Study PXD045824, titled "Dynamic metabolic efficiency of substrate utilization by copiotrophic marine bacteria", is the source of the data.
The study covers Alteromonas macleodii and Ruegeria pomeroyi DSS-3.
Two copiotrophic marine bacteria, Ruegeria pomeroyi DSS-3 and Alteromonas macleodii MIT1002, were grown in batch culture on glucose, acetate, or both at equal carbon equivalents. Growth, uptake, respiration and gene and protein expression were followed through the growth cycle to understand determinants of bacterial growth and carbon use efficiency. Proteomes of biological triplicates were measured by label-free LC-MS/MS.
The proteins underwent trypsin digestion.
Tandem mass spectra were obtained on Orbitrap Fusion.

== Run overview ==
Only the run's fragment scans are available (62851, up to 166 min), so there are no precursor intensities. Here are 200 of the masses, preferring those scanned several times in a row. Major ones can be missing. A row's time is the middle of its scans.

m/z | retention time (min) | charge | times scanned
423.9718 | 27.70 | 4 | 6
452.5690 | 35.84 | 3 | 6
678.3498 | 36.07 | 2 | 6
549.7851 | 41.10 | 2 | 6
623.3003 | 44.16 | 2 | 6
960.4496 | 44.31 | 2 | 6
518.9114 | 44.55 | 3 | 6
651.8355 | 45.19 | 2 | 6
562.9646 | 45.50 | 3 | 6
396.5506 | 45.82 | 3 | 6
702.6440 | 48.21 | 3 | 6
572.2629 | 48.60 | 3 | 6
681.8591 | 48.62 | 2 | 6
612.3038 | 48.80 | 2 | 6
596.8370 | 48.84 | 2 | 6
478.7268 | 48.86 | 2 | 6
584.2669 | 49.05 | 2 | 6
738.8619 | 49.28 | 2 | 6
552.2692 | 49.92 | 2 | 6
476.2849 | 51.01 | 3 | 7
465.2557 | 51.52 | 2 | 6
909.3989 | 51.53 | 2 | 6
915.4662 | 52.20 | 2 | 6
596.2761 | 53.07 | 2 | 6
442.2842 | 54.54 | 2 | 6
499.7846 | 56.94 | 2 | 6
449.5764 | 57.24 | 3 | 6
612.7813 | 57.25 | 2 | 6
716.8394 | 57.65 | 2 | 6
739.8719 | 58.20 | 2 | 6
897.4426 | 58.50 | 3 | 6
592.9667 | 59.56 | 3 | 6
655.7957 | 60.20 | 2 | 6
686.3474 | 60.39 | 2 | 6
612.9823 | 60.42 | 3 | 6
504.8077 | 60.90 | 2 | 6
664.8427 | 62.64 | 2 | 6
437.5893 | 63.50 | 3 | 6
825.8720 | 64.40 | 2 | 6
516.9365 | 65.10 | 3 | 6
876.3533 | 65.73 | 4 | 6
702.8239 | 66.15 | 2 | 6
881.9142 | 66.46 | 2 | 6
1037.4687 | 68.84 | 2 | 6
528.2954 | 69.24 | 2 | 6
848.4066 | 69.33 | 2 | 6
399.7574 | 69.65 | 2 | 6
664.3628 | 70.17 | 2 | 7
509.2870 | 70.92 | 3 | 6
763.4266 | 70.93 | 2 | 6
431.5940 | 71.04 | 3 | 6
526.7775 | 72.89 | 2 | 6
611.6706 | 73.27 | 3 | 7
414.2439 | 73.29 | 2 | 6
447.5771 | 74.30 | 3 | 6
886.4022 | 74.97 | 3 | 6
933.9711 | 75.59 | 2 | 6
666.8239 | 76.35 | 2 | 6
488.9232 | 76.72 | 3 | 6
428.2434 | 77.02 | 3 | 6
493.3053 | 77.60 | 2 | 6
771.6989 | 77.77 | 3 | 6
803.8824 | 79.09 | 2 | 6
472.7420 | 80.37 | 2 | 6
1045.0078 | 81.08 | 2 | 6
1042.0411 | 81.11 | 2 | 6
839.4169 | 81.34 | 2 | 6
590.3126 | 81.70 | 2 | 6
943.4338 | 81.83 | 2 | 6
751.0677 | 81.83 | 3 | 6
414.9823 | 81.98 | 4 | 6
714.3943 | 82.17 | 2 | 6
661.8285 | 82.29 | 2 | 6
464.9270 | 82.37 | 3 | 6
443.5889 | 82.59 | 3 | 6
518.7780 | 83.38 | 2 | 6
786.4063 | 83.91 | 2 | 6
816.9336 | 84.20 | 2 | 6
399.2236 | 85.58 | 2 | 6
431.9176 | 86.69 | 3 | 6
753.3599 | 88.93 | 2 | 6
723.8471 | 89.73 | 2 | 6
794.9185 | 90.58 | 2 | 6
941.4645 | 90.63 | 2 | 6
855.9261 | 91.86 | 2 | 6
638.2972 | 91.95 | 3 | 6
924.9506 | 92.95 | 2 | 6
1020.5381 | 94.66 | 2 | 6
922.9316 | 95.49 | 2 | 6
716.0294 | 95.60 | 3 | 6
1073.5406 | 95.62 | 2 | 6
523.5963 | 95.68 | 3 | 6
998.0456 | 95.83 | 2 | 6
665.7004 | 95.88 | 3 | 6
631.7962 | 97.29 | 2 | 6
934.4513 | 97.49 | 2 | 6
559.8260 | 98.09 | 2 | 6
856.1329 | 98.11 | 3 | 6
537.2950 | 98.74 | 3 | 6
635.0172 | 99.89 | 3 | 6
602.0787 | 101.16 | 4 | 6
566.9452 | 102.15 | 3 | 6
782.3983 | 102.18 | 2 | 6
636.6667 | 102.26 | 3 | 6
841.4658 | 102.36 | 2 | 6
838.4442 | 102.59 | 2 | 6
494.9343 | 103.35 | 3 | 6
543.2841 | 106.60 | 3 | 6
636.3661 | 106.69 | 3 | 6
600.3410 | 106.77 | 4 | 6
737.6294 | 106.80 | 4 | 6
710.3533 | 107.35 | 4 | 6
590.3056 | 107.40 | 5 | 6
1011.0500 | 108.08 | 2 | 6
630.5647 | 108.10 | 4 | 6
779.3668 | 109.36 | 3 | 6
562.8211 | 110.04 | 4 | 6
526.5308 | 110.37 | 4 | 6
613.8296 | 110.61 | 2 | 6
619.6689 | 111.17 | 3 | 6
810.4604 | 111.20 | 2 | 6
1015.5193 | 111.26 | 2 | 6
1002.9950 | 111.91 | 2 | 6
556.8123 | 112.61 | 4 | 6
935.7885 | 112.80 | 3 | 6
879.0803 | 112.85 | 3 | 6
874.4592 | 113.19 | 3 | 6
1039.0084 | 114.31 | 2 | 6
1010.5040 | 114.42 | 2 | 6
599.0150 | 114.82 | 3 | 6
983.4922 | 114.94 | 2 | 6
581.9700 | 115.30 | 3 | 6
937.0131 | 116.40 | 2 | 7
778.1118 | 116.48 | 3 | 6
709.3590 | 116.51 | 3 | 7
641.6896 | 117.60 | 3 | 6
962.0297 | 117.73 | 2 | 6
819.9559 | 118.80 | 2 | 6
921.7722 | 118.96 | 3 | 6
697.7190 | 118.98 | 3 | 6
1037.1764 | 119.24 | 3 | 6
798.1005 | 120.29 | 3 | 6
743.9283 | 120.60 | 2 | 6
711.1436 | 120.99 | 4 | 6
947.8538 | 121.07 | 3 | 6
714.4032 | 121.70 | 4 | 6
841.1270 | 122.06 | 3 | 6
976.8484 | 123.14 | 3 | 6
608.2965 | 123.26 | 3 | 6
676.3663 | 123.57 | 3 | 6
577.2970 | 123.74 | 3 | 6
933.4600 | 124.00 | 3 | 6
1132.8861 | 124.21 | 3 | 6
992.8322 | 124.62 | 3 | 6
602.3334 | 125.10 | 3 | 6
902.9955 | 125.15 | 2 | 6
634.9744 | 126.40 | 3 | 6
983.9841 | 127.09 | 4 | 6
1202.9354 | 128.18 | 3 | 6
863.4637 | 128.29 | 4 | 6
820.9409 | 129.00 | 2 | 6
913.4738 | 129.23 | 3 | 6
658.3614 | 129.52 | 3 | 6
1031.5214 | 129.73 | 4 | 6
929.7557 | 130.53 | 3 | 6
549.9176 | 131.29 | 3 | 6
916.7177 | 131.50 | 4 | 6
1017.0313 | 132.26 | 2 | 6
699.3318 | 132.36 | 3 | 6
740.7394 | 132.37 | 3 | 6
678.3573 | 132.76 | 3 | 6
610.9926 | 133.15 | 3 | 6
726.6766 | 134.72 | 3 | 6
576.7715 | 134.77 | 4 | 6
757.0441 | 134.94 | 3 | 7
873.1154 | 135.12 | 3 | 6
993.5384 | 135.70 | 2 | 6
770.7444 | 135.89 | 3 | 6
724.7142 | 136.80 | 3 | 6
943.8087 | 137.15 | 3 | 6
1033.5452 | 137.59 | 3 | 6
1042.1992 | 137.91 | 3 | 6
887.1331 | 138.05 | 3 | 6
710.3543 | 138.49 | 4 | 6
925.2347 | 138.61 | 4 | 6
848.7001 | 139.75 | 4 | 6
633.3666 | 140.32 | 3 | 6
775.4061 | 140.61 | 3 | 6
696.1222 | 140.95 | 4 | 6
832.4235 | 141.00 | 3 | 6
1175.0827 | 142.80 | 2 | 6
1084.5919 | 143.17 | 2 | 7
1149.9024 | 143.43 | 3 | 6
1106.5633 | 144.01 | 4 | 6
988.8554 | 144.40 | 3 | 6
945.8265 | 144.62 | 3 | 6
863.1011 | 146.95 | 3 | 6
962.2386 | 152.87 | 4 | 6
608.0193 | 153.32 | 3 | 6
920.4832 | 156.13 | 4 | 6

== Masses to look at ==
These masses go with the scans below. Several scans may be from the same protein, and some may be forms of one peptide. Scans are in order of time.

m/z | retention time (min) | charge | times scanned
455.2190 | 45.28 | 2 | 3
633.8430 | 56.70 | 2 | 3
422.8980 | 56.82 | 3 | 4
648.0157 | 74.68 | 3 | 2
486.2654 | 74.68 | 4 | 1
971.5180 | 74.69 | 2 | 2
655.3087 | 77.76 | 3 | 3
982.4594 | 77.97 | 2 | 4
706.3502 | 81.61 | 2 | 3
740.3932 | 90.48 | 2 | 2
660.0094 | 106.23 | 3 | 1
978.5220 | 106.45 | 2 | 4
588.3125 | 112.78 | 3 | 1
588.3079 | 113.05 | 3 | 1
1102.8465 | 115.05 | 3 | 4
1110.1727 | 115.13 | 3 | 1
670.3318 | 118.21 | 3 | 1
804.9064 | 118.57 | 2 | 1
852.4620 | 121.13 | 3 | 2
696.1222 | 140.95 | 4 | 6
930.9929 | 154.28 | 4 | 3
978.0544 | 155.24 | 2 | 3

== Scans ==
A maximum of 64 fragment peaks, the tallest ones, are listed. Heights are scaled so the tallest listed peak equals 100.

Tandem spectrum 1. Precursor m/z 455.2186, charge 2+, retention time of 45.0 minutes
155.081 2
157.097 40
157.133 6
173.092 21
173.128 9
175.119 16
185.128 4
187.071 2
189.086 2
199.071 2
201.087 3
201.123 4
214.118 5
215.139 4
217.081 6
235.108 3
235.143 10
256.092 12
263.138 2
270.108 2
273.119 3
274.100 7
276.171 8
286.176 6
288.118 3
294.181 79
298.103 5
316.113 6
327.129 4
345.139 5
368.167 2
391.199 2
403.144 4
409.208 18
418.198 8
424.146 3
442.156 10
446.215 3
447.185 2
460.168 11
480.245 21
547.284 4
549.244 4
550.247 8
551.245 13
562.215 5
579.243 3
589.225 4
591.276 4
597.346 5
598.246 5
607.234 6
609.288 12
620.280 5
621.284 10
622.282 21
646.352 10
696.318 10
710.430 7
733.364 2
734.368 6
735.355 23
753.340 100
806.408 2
Marked peaks: b2 (157.097), int. EA-CO (173.092), int. AD (187.071), int. SE-CO (189.086), int. SE-H2O (199.071), int. EA (201.087), b3 (214.118), int. SE (217.081), int. SEA-H2O (270.108), y2-H2O (276.171), int. SEA (288.118), y2 (294.181), int. EAD-H2O (298.103), int. EAD (316.113), int. GSEA (345.139), y7-H2O²⁺ (368.167), y3-H2O (391.199), int. SEAD (403.144), y3 (409.208), y8-NH3²⁺ (418.198), precursor-H2O²⁺ (446.215), y4 (480.245), y5-H2O (591.276), b7-H2O (598.246), y5 (609.288), y6 (696.318), y7 (753.340)
Top hit: GVGSEADFK
Conf.: near certain
Source protein: Electron transfer flavoprotein subunit alpha (etfA, Q5LVI2)

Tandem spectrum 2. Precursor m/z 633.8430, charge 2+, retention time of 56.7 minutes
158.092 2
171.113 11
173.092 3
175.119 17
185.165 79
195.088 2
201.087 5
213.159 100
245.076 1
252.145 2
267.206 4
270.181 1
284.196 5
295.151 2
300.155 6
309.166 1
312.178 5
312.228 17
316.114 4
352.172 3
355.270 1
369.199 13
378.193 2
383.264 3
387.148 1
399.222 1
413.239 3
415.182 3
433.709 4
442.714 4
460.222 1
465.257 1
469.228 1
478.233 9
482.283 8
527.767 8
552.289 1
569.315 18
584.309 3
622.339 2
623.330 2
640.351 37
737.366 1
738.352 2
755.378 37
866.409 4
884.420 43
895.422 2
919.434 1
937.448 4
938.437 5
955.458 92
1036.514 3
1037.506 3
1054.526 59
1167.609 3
Marked peaks: y1-NH3 (158.092), int. VA (171.113), int. AE-CO (173.092), y1 (175.119), a2 (185.165), int. GH (195.088), int. AE (201.087), b2 (213.159), int. ED (245.076), int. LVA (284.196), y2-NH3 (295.151), int. VAE (300.155), y2 (312.178), b3 (312.228), int. AED (316.114), y3-NH3 (352.172), a4 (355.270), y3 (369.199), y7²⁺ (378.193), b4 (383.264), int. AEDA (387.148), int. LVAE (413.239), int. VAED (415.182), y8-H2O²⁺ (433.709), y8²⁺ (442.714), y4-NH3 (465.257), y9-H2O²⁺ (469.228), y9²⁺ (478.233), y4 (482.283), y10²⁺ (527.767), y5-NH3 (552.289), y5 (569.315), y11²⁺ (584.309), y6-H2O (622.339), y6-NH3 (623.330), y6 (640.351), y7-H2O (737.366), y7-NH3 (738.352), y7 (755.378), y8-H2O (866.409), y8 (884.420), y9-H2O (937.448), y9-NH3 (938.437), y9 (955.458), y10-H2O (1036.514), y10-NH3 (1037.506), y10 (1054.526), y11 (1167.609)
Top hit: VLVAEDASLGHR
Conf.: near certain
Source protein: Electron transfer flavoprotein subunit alpha (etfA, Q5LVI2)

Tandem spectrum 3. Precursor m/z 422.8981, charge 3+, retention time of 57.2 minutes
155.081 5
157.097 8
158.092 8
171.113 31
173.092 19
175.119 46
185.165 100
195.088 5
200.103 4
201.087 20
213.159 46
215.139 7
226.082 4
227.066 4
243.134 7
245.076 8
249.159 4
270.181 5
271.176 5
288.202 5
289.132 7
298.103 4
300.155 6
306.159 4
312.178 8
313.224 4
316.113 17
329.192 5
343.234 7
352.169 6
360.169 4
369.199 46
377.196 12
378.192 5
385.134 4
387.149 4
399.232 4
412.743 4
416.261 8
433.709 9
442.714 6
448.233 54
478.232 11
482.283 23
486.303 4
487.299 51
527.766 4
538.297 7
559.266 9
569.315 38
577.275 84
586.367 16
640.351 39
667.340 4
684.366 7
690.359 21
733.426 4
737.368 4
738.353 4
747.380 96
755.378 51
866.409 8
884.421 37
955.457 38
The same neutral mass as scan 2, at another charge. Shared peaks include scan 2's y6, y7, y7²⁺, y8, y8²⁺, y9, y9²⁺ and y10²⁺.
Marked peaks: y1-NH3 (158.092), int. VA (171.113), int. AE-CO (173.092), y1 (175.119), a2 (185.165), int. GH (195.088), int. AE (201.087), b2 (213.159), int. ED-H2O (227.066), int. ED (245.076), int. AED-H2O (298.103), int. VAE (300.155), y2 (312.178), int. AED (316.113), y3-NH3 (352.169), y3 (369.199), y7²⁺ (378.192), int. AEDA (387.149), y8-H2O²⁺ (433.709), y8²⁺ (442.714), y9²⁺ (478.232), y4 (482.283), y10²⁺ (527.766), y5 (569.315), y6 (640.351), y7-H2O (737.368), y7-NH3 (738.353), y7 (755.378), y8-H2O (866.409), y8 (884.421), y9 (955.457)
Top hit: VLVAEDASLGHR
Conf.: near certain
Source protein: Electron transfer flavoprotein subunit alpha (etfA, Q5LVI2)

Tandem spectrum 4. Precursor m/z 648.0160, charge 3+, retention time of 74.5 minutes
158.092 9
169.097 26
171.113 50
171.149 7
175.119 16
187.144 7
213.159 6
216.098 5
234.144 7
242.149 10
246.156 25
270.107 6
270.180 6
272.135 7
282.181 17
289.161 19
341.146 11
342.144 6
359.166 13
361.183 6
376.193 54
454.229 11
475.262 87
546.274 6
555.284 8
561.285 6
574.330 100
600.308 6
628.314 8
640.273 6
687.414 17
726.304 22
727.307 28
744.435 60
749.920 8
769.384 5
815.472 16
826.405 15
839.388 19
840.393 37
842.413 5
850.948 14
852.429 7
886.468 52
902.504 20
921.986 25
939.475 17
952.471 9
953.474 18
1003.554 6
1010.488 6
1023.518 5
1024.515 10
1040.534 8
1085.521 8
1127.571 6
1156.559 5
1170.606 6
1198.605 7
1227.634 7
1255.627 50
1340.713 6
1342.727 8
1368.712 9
Marked peaks: y1-NH3 (158.092), b2 (171.113), y1 (175.119), int. IV (213.159), int. SAG (216.098), b3 (242.149), int. GIV (270.180), y3-NH3 (272.135), y3 (289.161), y4-NH3 (359.166), y4 (376.193), y5 (475.262), b11-H2O²⁺ (555.284), y6 (574.330), b6 (600.308), b13²⁺ (628.314), y7 (687.414), y8 (744.435), y15²⁺ (749.920), y9 (815.472), b8 (826.405), y17²⁺ (850.948), y18²⁺ (886.468), y10 (902.504), y19²⁺ (921.986), y11 (1003.554), b10-NH3 (1023.518), b10 (1040.534), b11 (1127.571), a12 (1170.606), b12 (1198.605), a13 (1227.634), b13 (1255.627), a14 (1340.713), y14 (1342.727), b14 (1368.712)
Top hit: VAASDRPELTSAGIVVSGGR
Conf.: near certain
Source protein: Electron transfer flavoprotein subunit alpha (etfA, Q5LVI2)
Apparently also in the isolation window: GDPALLSYDDAR (2+, m/z 646.81): y2 (246.156), b3 (270.107), b4 (341.146), y3 (361.183), b5 (454.229), y6 (726.304), y7 (839.388), y8 (952.471)

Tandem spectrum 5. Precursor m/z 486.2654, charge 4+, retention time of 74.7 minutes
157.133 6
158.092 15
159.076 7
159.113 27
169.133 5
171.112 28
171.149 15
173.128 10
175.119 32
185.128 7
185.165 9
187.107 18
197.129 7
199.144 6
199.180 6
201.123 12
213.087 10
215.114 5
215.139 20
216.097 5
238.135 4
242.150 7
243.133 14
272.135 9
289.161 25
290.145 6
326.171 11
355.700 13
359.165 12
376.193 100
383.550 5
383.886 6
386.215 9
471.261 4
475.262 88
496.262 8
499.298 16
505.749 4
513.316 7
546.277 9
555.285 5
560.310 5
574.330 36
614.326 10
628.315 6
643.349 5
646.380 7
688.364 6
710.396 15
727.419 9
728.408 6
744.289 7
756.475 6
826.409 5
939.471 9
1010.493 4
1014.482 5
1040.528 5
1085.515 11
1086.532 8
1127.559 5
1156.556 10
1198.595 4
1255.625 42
Same neutral mass as scan 4, in a different charge state and at about the same time. Shared peaks include that scan's b12, b13, b13²⁺, y1, y3, y4, y5 and y6.
Marked peaks: y1-NH3 (158.092), int. AS (159.076), int. VS-CO (159.113), b2 (171.112), int. VV-CO (171.149), y1 (175.119), int. VS (187.107), int. LT-H2O (197.129), int. VV (199.144), y2-NH3 (215.114), int. LT (215.139), int. SAG (216.097), y5²⁺ (238.135), b3 (242.150), int. EL (243.133), y3-NH3 (272.135), y3 (289.161), y4-NH3 (359.165), y4 (376.193), y5 (475.262), b11-H2O²⁺ (555.285), y6 (574.330), b13²⁺ (628.315), b8 (826.409), b10 (1040.528), b11 (1127.559), b12 (1198.595), b13 (1255.625)
Top hit: VAASDRPELTSAGIVVSGGR
Conf.: near certain
Source protein: Electron transfer flavoprotein subunit alpha (etfA, Q5LVI2)

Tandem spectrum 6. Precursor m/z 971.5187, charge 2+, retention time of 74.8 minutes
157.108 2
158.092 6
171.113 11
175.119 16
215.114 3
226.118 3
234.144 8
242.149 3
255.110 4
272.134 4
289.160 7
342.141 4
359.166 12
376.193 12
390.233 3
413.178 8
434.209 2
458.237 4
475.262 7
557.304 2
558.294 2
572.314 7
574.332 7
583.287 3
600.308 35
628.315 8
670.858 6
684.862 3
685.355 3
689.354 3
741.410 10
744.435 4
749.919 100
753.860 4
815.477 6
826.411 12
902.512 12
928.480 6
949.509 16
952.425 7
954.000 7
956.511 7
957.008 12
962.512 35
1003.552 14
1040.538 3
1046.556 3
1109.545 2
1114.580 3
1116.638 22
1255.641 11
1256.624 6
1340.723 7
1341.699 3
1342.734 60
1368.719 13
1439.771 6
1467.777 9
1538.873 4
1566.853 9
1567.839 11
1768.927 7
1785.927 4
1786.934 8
Same neutral mass as scan 4, in a different charge state and at about the same time. Shared peaks include that scan's y5, y6, y8, y9, y10, y11, y14 and y15²⁺.
Marked peaks: y1-H2O (157.108), y1-NH3 (158.092), b2 (171.113), y1 (175.119), y2-NH3 (215.114), b3 (242.149), y3-NH3 (272.134), y3 (289.160), y4-NH3 (359.166), y4 (376.193), y5-NH3 (458.237), y5 (475.262), y6-NH3 (557.304), a6 (572.314), y6 (574.332), b6-NH3 (583.287), b6 (600.308), b13²⁺ (628.315), b14²⁺ (684.862), y15-NH3²⁺ (741.410), y8 (744.435), y15²⁺ (749.919), y9 (815.477), b8 (826.411), y10 (902.512), precursor-H2O²⁺ (962.512), y11 (1003.552), b10 (1040.538), b11-H2O (1109.545), y12 (1116.638), b13 (1255.641), a14 (1340.723), y14 (1342.734), b14 (1368.719), b15 (1467.777), b16 (1566.853)
Top hit: VAASDRPELTSAGIVVSGGR
Conf.: near certain
Source protein: Electron transfer flavoprotein subunit alpha (etfA, Q5LVI2)

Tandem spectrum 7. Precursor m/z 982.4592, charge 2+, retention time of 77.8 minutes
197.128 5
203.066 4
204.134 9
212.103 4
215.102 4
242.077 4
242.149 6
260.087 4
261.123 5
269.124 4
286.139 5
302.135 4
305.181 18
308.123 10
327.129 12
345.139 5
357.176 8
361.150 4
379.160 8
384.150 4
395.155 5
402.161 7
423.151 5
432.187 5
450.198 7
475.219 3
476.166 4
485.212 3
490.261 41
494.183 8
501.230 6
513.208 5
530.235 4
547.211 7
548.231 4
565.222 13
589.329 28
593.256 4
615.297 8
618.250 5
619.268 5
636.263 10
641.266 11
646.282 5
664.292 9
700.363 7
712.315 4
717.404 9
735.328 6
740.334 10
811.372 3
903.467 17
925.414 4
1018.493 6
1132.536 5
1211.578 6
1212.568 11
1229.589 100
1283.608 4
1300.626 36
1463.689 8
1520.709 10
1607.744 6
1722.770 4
Marked peaks: int. DS (203.066), y2 (204.134), int. PN (212.103), int. VD (215.102), int. DSG-H2O (242.077), b3 (242.149), int. DSG (260.087), int. AVD (286.139), int. VDS (302.135), y3 (305.181), int. SGY (308.123), int. PND (327.129), b4 (357.176), int. SGYA (379.160), int. DSGY (423.151), y5 (490.261), b6 (501.230), int. PNDW (513.208), y6 (589.329), y11²⁺ (615.297), int. PNDWQ (641.266), b7-H2O (646.282), b7 (664.292), y7-NH3 (700.363), b8 (735.328), int. PNDWQV (740.334), y8 (903.467), y9 (1018.493), y10 (1132.536), y11-H2O (1211.578), y11-NH3 (1212.568), y11 (1229.589), y12-NH3 (1283.608), y12 (1300.626), y13 (1463.689), y14 (1520.709), y15 (1607.744), y16 (1722.770)
Top hit: AAVDSGYAPNDWQVGQTGK
Conf.: near certain
Source protein: Electron transfer flavoprotein subunit alpha (etfA, Q5LVI2)

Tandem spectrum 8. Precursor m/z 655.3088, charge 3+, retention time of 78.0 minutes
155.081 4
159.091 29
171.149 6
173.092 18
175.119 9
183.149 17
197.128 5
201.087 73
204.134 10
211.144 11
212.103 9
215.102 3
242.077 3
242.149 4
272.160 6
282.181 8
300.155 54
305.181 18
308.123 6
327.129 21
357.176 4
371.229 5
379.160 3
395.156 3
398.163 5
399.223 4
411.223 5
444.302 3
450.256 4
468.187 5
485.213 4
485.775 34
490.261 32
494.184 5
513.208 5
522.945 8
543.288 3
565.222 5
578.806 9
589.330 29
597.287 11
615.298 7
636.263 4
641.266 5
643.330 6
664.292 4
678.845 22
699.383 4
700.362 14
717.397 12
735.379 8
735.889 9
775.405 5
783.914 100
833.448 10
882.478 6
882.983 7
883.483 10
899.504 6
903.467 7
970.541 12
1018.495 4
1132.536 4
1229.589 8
The same neutral mass as scan 7, at another charge and at about the same time. Recurring here: that scan's y3, y5, y6, y8, y9, y10, y11 and y11²⁺.
Marked peaks: immonium W (159.091), y2 (204.134), b3 (242.149), y3 (305.181), int. SGY (308.123), int. PND (327.129), b4 (357.176), int. SGYA (379.160), int. APND (398.163), y5 (490.261), int. PNDW (513.208), y6 (589.330), y11²⁺ (615.298), int. PNDWQ (641.266), b7 (664.292), y7-H2O (699.383), y7-NH3 (700.362), y8 (903.467), y9 (1018.495), y10 (1132.536), y11 (1229.589)
Top hit: AAVDSGYAPNDWQVGQTGK
Conf.: near certain
Source protein: Electron transfer flavoprotein subunit alpha (etfA, Q5LVI2)
Apparently also in the isolation window: AEVVPLAEADAPASAEIRR (3+, m/z 655.68): y1 (175.119), b2 (201.087), b3 (300.155), b4 (399.223), y3 (444.302), y8 (899.504), y9 (970.541)

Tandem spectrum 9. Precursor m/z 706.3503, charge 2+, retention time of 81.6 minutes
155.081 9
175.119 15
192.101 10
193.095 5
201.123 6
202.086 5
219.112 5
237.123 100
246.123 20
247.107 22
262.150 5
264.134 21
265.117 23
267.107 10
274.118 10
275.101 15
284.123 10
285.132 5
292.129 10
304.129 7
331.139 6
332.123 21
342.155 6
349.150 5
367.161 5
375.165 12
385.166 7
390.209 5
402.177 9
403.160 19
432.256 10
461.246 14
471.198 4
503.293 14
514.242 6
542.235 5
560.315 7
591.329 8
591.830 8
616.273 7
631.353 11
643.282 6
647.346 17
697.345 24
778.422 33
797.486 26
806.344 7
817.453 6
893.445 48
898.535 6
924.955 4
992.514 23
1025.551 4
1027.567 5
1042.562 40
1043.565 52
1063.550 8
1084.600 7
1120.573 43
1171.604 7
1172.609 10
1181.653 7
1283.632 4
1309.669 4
Marked peaks: y1 (175.119), int. LS (201.123), y2 (262.150), a2 (264.134), b2-H2O (274.118), b2-NH3 (275.101), b2 (292.129), b3-H2O (331.139), b3-NH3 (332.123), b3 (349.150), b4-H2O (402.177), b4-NH3 (403.160), y4 (432.256), y5 (503.293), b6-H2O (616.273), y6 (631.353), precursor-H2O²⁺ (697.345), y7 (778.422), y8 (893.445), y9 (992.514), y10 (1063.550), y11 (1120.573), y12 (1283.632)
Top hit: QYGAVDFQAGLSR
Conf.: near certain
Source protein: Lipoprotein, putative (SPO2781, Q5LPR8)

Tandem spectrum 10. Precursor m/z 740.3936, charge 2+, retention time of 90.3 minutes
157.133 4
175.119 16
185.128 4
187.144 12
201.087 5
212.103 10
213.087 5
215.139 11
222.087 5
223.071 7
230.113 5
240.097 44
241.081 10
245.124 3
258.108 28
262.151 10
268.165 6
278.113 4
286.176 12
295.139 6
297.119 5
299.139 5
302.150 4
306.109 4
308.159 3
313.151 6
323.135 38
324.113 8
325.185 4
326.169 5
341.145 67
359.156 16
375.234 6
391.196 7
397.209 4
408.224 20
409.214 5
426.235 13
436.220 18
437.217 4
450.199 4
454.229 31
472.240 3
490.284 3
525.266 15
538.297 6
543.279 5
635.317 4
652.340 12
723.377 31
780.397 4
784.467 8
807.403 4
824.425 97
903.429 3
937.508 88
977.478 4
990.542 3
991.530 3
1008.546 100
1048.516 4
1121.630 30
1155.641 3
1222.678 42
Marked peaks: int. LA-CO (157.133), y1 (175.119), int. LA (185.128), int. TL-CO (187.144), int. TL (215.139), a2 (230.113), b2-H2O (240.097), b2-NH3 (241.081), y2-NH3 (245.124), b2 (258.108), y2 (262.151), int. TLA-H2O (268.165), int. NY (278.113), int. TLA (286.176), b3-H2O (341.145), b3 (359.156), y3 (375.234), int. NYL (391.196), int. TANY (450.199), b4-H2O (454.229), b4 (472.240), b5-H2O (525.266), y4 (538.297), b5 (543.279), y5-NH3 (635.317), y5 (652.340), y6 (723.377), y7-NH3 (807.403), y7 (824.425), y8 (937.508), y9-H2O (990.542), y9 (1008.546), y10 (1121.630), y11 (1222.678)
Top hit: EQTLAITANYLSR
Conf.: near certain
Source protein: Lipoprotein, putative (SPO2781, Q5LPR8)

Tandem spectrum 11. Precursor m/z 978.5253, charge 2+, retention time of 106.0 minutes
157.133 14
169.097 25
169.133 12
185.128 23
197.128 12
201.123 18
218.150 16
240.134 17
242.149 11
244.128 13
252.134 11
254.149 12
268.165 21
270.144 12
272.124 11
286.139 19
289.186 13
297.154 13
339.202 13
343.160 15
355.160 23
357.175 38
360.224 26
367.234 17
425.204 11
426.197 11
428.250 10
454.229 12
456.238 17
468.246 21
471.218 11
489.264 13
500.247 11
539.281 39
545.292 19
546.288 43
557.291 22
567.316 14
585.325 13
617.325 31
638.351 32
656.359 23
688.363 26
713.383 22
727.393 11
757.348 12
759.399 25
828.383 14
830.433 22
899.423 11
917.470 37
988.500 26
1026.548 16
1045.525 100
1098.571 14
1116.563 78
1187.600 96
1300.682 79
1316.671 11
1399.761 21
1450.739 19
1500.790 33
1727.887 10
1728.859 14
Marked peaks: a2 (157.133), b2 (185.128), y2-NH3 (201.123), y2 (218.150), b3 (242.149), int. GDV (272.124), int. LGD (286.139), y3 (289.186), int. EAAA (343.160), b4 (357.175), y4 (360.224), a5 (428.250), b5 (456.238), y5 (489.264), b6-H2O (539.281), y6 (546.288), b6 (557.291), y7 (617.325), b7-H2O (638.351), b7 (656.359), y8 (688.363), y9 (759.399), y10 (830.433), y11 (917.470), y12 (988.500), y13 (1045.525), y14 (1116.563), y15 (1187.600), y16 (1300.682), y17 (1399.761), y18 (1500.790)
Top hit: ALGDVTVLAAGASAAAAGEAAAK
Conf.: near certain
Source protein: Electron transfer flavoprotein subunit alpha (etfA, Q5LVI2)

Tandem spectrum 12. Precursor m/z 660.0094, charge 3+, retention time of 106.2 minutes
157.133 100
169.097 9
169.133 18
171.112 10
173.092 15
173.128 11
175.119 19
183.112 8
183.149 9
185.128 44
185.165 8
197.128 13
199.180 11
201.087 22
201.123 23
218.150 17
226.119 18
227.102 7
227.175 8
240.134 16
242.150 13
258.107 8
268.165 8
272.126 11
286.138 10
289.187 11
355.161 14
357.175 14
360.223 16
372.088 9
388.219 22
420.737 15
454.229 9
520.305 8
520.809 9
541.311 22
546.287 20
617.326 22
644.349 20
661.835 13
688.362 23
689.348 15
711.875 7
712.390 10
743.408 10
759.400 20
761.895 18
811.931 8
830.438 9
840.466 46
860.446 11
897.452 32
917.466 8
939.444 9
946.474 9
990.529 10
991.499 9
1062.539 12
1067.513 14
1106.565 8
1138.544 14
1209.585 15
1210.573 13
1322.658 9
Marked peaks: none
Top hit: no peptide assigned

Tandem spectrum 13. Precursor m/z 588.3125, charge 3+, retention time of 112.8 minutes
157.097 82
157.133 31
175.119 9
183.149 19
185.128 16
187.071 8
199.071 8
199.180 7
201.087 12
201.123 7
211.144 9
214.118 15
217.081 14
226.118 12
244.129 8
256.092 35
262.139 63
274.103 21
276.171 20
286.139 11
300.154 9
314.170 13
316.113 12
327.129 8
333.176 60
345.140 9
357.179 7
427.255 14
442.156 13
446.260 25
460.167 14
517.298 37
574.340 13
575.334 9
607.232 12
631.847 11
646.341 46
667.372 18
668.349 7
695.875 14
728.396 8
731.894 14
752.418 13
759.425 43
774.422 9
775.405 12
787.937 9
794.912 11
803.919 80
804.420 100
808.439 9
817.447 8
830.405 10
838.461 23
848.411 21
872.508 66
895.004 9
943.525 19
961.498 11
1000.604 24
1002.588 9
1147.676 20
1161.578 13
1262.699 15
Against scan 1, this peptide measures about 853.49 Da heavier. Recurring here: that scan's b2 and b3. Shifted by that mass: scan 1's y2 to 1147.676 (y10 here), y3 to 1262.699 (y11 here).
Marked peaks: b2 (157.097), int. AL-CO (157.133), int. AL (185.128), int. AD (187.071), int. SE-H2O (199.071), int. EA (201.087), b3 (214.118), int. SE (217.081), y2-H2O (244.129), int. GSE-H2O (256.092), y2 (262.139), int. GSE (274.103), int. FK (276.171), int. LAD (300.154), int. IEA (314.170), int. EAD (316.113), y3 (333.176), int. GSEA (345.140), int. LIEA (427.255), y4 (446.260), y5 (517.298), y10²⁺ (574.340), y11²⁺ (631.847), y6 (646.341), y12²⁺ (667.372), y13²⁺ (731.894), y7 (759.425), y14²⁺ (775.405), y15-H2O²⁺ (794.912), y15²⁺ (803.919), y15²⁺+i (804.420), y8 (872.508), y9 (1000.604), y10 (1147.676), y11 (1262.699)
Top hit: GVGSEADFKLIEALADK
Conf.: near certain
Source protein: Electron transfer flavoprotein subunit alpha (etfA, Q5LVI2)

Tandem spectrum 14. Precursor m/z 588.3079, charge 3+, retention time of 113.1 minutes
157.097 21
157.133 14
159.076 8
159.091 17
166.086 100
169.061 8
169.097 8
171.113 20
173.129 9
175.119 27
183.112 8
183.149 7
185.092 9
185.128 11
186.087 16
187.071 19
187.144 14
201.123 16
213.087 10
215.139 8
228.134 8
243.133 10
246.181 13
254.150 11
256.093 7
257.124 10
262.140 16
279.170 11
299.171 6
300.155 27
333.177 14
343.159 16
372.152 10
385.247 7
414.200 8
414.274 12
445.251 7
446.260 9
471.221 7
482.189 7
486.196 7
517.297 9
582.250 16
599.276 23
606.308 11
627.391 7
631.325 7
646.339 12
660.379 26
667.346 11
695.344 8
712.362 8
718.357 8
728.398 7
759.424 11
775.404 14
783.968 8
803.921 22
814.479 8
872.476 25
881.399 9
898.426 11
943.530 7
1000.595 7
Same precursor as scan 13 and at about the same time. Recurring here: that scan's y3, y4, y5, y6, y7, y9, y14²⁺ and y15²⁺.
Marked peaks: b2 (157.097), y2 (262.140), y3 (333.177), y4 (446.260), y5 (517.297), y6 (646.339), y7 (759.424), y14²⁺ (775.404), y15²⁺ (803.921), y9 (1000.595)
Top hit: GVGSEADFKLIEALADK
Conf.: very likely
Source protein: Electron transfer flavoprotein subunit alpha (etfA, Q5LVI2)
Apparently also in the isolation window: LNDAGQIEGLF (2+, m/z 588.80): y1 (166.086), b2 (228.134), y2 (279.170), b3 (343.159), b4 (414.200), b5 (471.221), b6 (599.276), b7 (712.362), b9 (898.426)

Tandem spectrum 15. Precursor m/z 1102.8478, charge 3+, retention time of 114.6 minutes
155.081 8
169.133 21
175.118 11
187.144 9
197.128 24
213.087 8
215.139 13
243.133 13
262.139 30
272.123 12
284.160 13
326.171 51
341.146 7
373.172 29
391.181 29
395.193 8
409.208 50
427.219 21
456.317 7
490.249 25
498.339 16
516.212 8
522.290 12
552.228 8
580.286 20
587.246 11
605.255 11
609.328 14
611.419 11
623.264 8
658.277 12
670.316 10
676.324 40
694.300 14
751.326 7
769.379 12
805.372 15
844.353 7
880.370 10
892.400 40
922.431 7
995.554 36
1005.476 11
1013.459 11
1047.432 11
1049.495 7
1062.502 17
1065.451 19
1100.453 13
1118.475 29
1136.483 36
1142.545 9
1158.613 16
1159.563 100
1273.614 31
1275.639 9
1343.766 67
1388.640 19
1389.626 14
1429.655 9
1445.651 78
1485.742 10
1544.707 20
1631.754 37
Marked peaks: int. PG (155.081), int. PV-CO (169.133), int. TI-CO (187.144), int. PV (197.128), int. TI (215.139), y2 (262.139), b3-H2O (272.123), int. PVE (326.171), y3-H2O (373.172), y3 (391.181), int. PVET (427.219), y4 (490.249), b5 (552.228), y10²⁺ (580.286), b6-H2O (605.255), b6 (623.264), int. PGLSEW (670.316), y5 (676.324), b7 (694.300), b8 (751.326), y6 (805.372), b9 (880.370), y7 (892.400), y8 (1005.476), b12-H2O (1047.432), y9 (1062.502), b12 (1065.451), b13-H2O (1118.475), b13 (1136.483), y10-NH3 (1142.545), y10 (1159.563), y11 (1273.614), y12 (1388.640), y13 (1445.651), y14 (1544.707), y15 (1631.754)
Top hit: TSTFDAAGEGGAAPVETISVGDNPGLSEWVEDK
Conf.: near certain
Source protein: Electron transfer flavoprotein subunit alpha (etfA, Q5LVI2)

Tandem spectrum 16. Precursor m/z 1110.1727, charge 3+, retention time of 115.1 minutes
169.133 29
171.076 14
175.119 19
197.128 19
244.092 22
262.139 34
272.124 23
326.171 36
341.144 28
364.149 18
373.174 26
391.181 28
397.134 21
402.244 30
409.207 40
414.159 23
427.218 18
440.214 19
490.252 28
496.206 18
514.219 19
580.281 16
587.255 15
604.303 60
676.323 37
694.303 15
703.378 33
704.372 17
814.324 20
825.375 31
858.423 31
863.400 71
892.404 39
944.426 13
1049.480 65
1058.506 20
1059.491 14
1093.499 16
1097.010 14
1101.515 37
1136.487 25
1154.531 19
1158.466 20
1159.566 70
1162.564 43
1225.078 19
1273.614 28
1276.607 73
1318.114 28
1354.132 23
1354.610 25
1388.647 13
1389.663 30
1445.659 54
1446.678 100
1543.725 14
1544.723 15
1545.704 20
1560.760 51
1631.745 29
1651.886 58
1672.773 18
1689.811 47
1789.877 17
Marked peaks: b2-H2O (171.076), int. GEG (244.092), y2 (262.139), b3-H2O (272.124), int. TFD (364.149), y3-H2O (373.174), y3 (391.181), y4 (490.252), y10²⁺ (580.281), y5 (676.323), b7 (694.303), y7 (892.404), y20²⁺ (1097.010), b13 (1136.487), y10 (1159.566), y24²⁺ (1225.078), y11 (1273.614), y26²⁺ (1318.114), y12 (1388.647), y13 (1445.659), y29²⁺ (1446.678), y14 (1544.723), y15 (1631.745)
Top hit: TSTFDAAGEGGAAPVETISVGDNPGLSEWVEDK plus a sodium ion in place of a proton (+21.982 Da), site not determined
Conf.: toss-up
Source protein: Electron transfer flavoprotein subunit alpha (etfA, Q5LVI2), if the peptide is right

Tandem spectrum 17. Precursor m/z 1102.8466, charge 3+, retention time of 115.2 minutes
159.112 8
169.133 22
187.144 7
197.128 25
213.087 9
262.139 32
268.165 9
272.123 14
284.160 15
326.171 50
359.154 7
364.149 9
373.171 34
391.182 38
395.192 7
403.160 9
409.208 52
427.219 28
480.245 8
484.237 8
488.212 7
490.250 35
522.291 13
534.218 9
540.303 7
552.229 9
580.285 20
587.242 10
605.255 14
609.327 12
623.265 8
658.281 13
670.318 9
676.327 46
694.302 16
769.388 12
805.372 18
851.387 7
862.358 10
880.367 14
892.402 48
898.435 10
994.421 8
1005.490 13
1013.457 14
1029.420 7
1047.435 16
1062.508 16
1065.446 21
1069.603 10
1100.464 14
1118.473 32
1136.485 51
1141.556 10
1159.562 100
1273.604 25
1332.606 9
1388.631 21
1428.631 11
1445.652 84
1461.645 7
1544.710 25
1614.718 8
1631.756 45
Same precursor as scan 15. Shared peaks include scan 15's y9, y10, y10²⁺, y11, y12, y13, y14 and y15.
Marked peaks: int. PV-CO (169.133), int. PV (197.128), y2 (262.139), int. APV (268.165), b3-H2O (272.123), int. PVE (326.171), int. SVGD (359.154), int. TFD (364.149), y3-H2O (373.171), y3 (391.182), int. SEW (403.160), int. PVET (427.219), int. PGLSE (484.237), y4 (490.250), b5-H2O (534.218), int. PVETI (540.303), b5 (552.229), y10²⁺ (580.285), b6-H2O (605.255), b6 (623.265), int. PGLSEW (670.318), y5 (676.327), b7 (694.302), y6 (805.372), b9-H2O (862.358), b9 (880.367), y7 (892.402), y8 (1005.490), b12-H2O (1047.435), y9 (1062.508), b12 (1065.446), b13-H2O (1118.473), b13 (1136.485), y10-H2O (1141.556), y10 (1159.562), y11 (1273.604), b15 (1332.606), y12 (1388.631), y13-NH3 (1428.631), y13 (1445.652), b16 (1461.645), y14 (1544.710), y15-NH3 (1614.718), y15 (1631.756)
Top hit: TSTFDAAGEGGAAPVETISVGDNPGLSEWVEDK
Conf.: near certain
Source protein: Electron transfer flavoprotein subunit alpha (etfA, Q5LVI2)

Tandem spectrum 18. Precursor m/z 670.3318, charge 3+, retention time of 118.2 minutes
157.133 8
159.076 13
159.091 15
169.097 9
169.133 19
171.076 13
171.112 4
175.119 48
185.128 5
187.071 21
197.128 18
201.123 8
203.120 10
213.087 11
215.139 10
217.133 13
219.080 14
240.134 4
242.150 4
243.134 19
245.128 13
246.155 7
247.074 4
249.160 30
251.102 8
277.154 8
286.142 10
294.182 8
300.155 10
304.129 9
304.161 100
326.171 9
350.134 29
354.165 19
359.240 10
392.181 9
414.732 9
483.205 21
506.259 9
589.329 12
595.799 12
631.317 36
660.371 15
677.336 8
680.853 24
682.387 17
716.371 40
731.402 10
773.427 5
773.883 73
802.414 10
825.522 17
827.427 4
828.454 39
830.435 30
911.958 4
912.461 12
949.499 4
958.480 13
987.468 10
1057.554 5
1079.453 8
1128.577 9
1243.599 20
Marked peaks: a2 (159.076), int. AV (171.112), y1 (175.119), b2 (187.071), int. AVA (242.150), int. YL-CO (249.160), int. YL (277.154), int. LDA (300.155), y2 (304.161), b3 (350.134), int. DYL (392.181), y10²⁺ (595.799), y11²⁺ (631.317), y12²⁺ (680.853), y13²⁺ (716.371), y14²⁺ (773.883), y16²⁺ (911.958), b10-H2O (987.468)
Top hit: ADYLDAVASVGC[Carbamidomethyl]VLRDER
Conf.: near certain
Source protein: Lipoprotein, putative (SPO2781, Q5LPR8)

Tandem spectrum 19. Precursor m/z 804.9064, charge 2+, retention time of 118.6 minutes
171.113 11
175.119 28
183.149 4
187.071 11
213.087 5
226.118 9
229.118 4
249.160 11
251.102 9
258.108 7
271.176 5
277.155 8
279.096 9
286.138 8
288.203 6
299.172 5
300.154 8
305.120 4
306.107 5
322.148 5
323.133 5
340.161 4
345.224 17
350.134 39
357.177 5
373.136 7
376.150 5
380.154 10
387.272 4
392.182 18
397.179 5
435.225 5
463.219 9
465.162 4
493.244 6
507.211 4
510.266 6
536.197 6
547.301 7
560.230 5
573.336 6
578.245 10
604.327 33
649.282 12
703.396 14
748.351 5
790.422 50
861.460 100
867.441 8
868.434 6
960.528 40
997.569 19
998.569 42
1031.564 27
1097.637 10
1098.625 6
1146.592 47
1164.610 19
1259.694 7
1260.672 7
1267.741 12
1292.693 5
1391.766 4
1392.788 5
Against scan 18, the neutral mass is about 400.18 Da lighter. Shared peaks include scan 18's b2, b3 and y1.
Marked peaks: int. AV (171.113), y1 (175.119), b2 (187.071), int. LD (229.118), int. YL-CO (249.160), int. DY-CO (251.102), y2-NH3 (271.176), int. YL (277.155), int. DY (279.096), int. DAV (286.138), y2 (288.203), int. LDA (300.154), b3 (350.134), int. DAVA (357.177), y3 (387.272), int. DYL (392.182), a4 (435.225), b4 (463.219), int. DYLD (507.211), y4 (547.301), b5-H2O (560.230), b5 (578.245), y5 (604.327), b6 (649.282), y6 (703.396), b7 (748.351), y7 (790.422), y8 (861.460), y9 (960.528), y10 (1031.564), y11 (1146.592)
Top hit: ADYLDAVASVGC[Carbamidomethyl]VLR
Conf.: near certain
Source protein: Lipoprotein, putative (SPO2781, Q5LPR8)
Apparently also in the isolation window: NPQGLVPVLDIDGLR (2+, m/z 803.45): b3 (340.161), y3 (345.224), b5 (510.266), y5 (573.336), y9 (997.569)

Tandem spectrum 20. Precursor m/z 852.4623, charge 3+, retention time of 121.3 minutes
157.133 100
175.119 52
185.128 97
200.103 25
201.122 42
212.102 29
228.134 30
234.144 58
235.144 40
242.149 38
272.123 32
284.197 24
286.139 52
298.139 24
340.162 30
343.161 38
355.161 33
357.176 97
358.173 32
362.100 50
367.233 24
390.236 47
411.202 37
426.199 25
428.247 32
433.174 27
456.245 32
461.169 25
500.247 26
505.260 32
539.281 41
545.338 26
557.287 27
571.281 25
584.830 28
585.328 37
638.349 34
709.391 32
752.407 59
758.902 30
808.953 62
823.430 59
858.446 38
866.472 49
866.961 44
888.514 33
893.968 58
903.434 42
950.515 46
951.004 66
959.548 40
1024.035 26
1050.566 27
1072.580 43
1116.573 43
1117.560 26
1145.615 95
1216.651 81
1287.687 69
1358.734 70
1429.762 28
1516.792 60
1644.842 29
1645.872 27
Compared with scan 11, this peptide measures about 599.33 Da heavier. Shared peaks include scan 11's b2, b3, b4, b5 and b6. Shifted by that mass: scan 11's y3 to 888.514 (y9 here), y4 to 959.548 (y10 here), y6 to 1145.615 (y12 here), y7 to 1216.651 (y13 here), y8 to 1287.687 (y14 here).
Marked peaks: a2 (157.133), b2 (185.128), int. AAG (200.103), int. VT (201.122), y2 (234.144), b3 (242.149), int. GDV (272.123), int. VLA (284.197), int. LGD (286.139), int. EAAA (343.161), b4 (357.176), y4 (390.236), a5 (428.247), b5 (456.245), y5 (505.260), b6-H2O (539.281), b6 (557.287), b7-H2O (638.349), y17²⁺ (758.902), y20²⁺ (858.446), y9 (888.514), y21²⁺ (893.968), y22²⁺ (950.515), y10 (959.548), y24²⁺ (1050.566), y12 (1145.615), y13 (1216.651), y14 (1287.687), y15 (1358.734), y16 (1429.762), y17 (1516.792), y19 (1644.842)
Top hit: ALGDVTVLAAGASAAAAGEAAAKIDGVSK
Conf.: near certain
Source protein: Electron transfer flavoprotein subunit alpha (etfA, Q5LVI2)

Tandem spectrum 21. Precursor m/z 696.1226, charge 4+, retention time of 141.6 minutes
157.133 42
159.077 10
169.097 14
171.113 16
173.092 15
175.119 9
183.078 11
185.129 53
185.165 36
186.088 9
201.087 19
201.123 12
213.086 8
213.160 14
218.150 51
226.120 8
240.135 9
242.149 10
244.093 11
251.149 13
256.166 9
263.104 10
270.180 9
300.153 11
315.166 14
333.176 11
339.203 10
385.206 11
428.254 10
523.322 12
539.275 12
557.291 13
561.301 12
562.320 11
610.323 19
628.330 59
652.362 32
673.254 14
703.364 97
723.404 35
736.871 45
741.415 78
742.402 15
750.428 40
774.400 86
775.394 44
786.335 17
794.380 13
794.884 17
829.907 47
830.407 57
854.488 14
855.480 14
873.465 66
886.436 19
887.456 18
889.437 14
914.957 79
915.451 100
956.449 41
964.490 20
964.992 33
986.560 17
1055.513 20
Marked peaks: a2 (157.133), int. AP (169.097), int. GL (171.113), int. AT (173.092), int. AE-H2O (183.078), b2 (185.129), int. IV-CO (185.165), int. AE (201.087), y2-NH3 (201.123), int. IV (213.160), y2 (218.150), int. APA (240.135), int. GLA (242.149), int. ADG (244.093), int. HI (251.149), int. AAL (256.166), int. IVG (270.180), int. LAD (300.153), y3-H2O (315.166), y3 (333.176), int. VAPA (339.203), b4 (385.206), b6-H2O (539.275), b6 (557.291), b7-H2O (610.323), b7 (628.330), y7 (703.364), b8-H2O (723.404), y14²⁺ (736.871), b8 (741.415), y22³⁺ (742.402), y8 (774.400), y15²⁺ (794.380), y15²⁺+i (794.884), y16²⁺ (829.907), y16²⁺+i (830.407), b9 (854.488), y9 (873.465), y17²⁺ (886.436), y18²⁺ (914.957), y18²⁺+i (915.451), y19²⁺ (964.490), y19²⁺+i (964.992), y10 (986.560)
Top hit: LAEATAALIVGLADGYEHIVAPATTDAK
Conf.: near certain
Source protein: Electron transfer flavoprotein subunit alpha (etfA, Q5LVI2)

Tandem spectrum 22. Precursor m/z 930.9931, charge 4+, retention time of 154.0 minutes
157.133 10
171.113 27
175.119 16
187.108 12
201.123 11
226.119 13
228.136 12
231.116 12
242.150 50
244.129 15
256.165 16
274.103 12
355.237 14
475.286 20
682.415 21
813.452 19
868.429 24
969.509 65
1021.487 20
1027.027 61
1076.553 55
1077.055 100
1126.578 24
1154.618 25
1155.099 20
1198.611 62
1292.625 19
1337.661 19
Marked peaks: b2 (171.113), int. VS (187.108), int. LS (201.123), int. VSG-H2O (226.119), int. VQ (228.136), int. VM (231.116), b3 (242.150), int. VSG (244.129), int. AAL (256.165), b4 (355.237), y4 (475.286), b7 (682.415), b8 (813.452), y18²⁺ (969.509), y19²⁺ (1027.027), y20²⁺ (1076.553), y20²⁺+i (1077.055), y22²⁺ (1154.618)
Top hit: VAALLDVMVLSDVSGVVDGSTFERPIYAGNAVQTVK
Conf.: very likely
Source protein: Electron transfer flavoprotein subunit alpha (etfA, Q5LVI2)

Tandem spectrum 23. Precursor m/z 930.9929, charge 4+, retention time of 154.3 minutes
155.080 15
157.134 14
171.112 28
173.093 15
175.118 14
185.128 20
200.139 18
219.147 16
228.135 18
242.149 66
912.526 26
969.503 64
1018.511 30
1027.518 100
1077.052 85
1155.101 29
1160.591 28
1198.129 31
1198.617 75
Same precursor as scan 22 and at about the same time. Shared peaks include scan 22's b2, b3 and y18²⁺.
Marked peaks: b2 (171.112), b3 (242.149), b9 (912.526), y18²⁺ (969.503), y19-NH3²⁺ (1018.511), y33³⁺ (1160.591), y23²⁺ (1198.129)
Top hit: VAALLDVMVLSDVSGVVDGSTFERPIYAGNAVQTVK
Conf.: toss-up
Source protein: Electron transfer flavoprotein subunit alpha (etfA, Q5LVI2), if the peptide is right

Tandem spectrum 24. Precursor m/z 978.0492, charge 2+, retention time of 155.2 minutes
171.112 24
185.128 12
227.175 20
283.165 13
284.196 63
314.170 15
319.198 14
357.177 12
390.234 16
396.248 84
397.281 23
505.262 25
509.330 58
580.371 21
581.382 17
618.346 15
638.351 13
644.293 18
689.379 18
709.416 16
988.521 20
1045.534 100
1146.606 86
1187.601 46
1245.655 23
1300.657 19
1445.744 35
Marked peaks: b2 (171.112), int. LA (185.128), int. LL (227.175), b3 (284.196), int. LAE (314.170), y3 (319.198), int. GGEL (357.177), y4 (390.234), b4 (397.281), y5 (505.262), y6 (618.346), y7 (689.379), y10 (988.521), y12 (1146.606), y13 (1245.655), y15 (1445.744)
Top hit: AVLLLAEVTGGELALDATAK
Conf.: very likely
Source protein: Electron transfer flavoprotein subunit alpha (etfA, Q5LVI2)

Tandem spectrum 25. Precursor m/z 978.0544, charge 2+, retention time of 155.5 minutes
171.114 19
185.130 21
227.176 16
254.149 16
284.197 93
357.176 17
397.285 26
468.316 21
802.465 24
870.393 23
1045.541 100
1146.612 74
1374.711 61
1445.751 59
Same precursor as scan 24 and at about the same time. The peaks in common include scan 24's b2, b3, b4, y12 and y15.
Marked peaks: b2 (171.114), int. LA (185.130), int. LL (227.176), b3 (284.197), int. GGEL (357.176), b4 (397.285), y8 (802.465), y11 (1045.541), y12 (1146.612), y14 (1374.711), y15 (1445.751)
Top hit: AVLLLAEVTGGELALDATAK
Conf.: very likely
Source protein: Electron transfer flavoprotein subunit alpha (etfA, Q5LVI2)

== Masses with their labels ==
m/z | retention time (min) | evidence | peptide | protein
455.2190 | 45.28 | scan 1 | GVGSEADFK | etfA
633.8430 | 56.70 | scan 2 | VLVAEDASLGHR | etfA
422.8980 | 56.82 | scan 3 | VLVAEDASLGHR | etfA
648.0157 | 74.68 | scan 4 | VAASDRPELTSAGIVVSGGR | etfA
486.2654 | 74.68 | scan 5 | VAASDRPELTSAGIVVSGGR | etfA
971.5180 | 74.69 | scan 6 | VAASDRPELTSAGIVVSGGR | etfA
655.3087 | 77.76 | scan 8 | AAVDSGYAPNDWQVGQTGK | etfA
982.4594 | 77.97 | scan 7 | AAVDSGYAPNDWQVGQTGK | etfA
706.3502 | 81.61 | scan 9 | QYGAVDFQAGLSR | Lipoprotein, putative (Q5LPR8)
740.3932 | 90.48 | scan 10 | EQTLAITANYLSR | Lipoprotein, putative (Q5LPR8)
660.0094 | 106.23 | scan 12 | unlabelled | -
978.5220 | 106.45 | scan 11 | ALGDVTVLAAGASAAAAGEAAAK | etfA
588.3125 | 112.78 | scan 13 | GVGSEADFKLIEALADK | etfA
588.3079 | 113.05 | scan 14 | GVGSEADFKLIEALADK | etfA
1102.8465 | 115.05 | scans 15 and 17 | TSTFDAAGEGGAAPVETISVGDNPGLSEWVEDK | etfA
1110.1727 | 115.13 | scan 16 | TSTFDAAGEGGAAPVETISVGDNPGLSEWVEDK plus a sodium ion in place of a proton (+21.982 Da), site not determined (only a guess) | etfA, if the peptide is right
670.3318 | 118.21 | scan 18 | ADYLDAVASVGC[Carbamidomethyl]VLRDER | Lipoprotein, putative (Q5LPR8)
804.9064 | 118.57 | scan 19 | ADYLDAVASVGC[Carbamidomethyl]VLR | Lipoprotein, putative (Q5LPR8)
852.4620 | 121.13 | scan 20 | ALGDVTVLAAGASAAAAGEAAAKIDGVSK | etfA
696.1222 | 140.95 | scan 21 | LAEATAALIVGLADGYEHIVAPATTDAK | etfA
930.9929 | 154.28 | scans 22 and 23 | VAALLDVMVLSDVSGVVDGSTFERPIYAGNAVQTVK | etfA
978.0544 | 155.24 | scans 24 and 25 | AVLLLAEVTGGELALDATAK | etfA

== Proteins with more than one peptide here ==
- Scans 1, 2, 3, 4, 5, 6, 7, 8, 11, 13, 14, 15, 17, 20, 21, 22, 24 and 25: 11 peptides of Electron transfer flavoprotein subunit alpha (etfA, Q5LVI2). These scans cover residues 2-21, 28-96, 102-137, 149-218 and 228-246 of its 309 residues. Scans 16 and 23 may belong here too.
- Scans 9, 10, 18 and 19: 4 peptides of Lipoprotein, putative (SPO2781, Q5LPR8). These scans cover residues 39-82 of its 103 residues.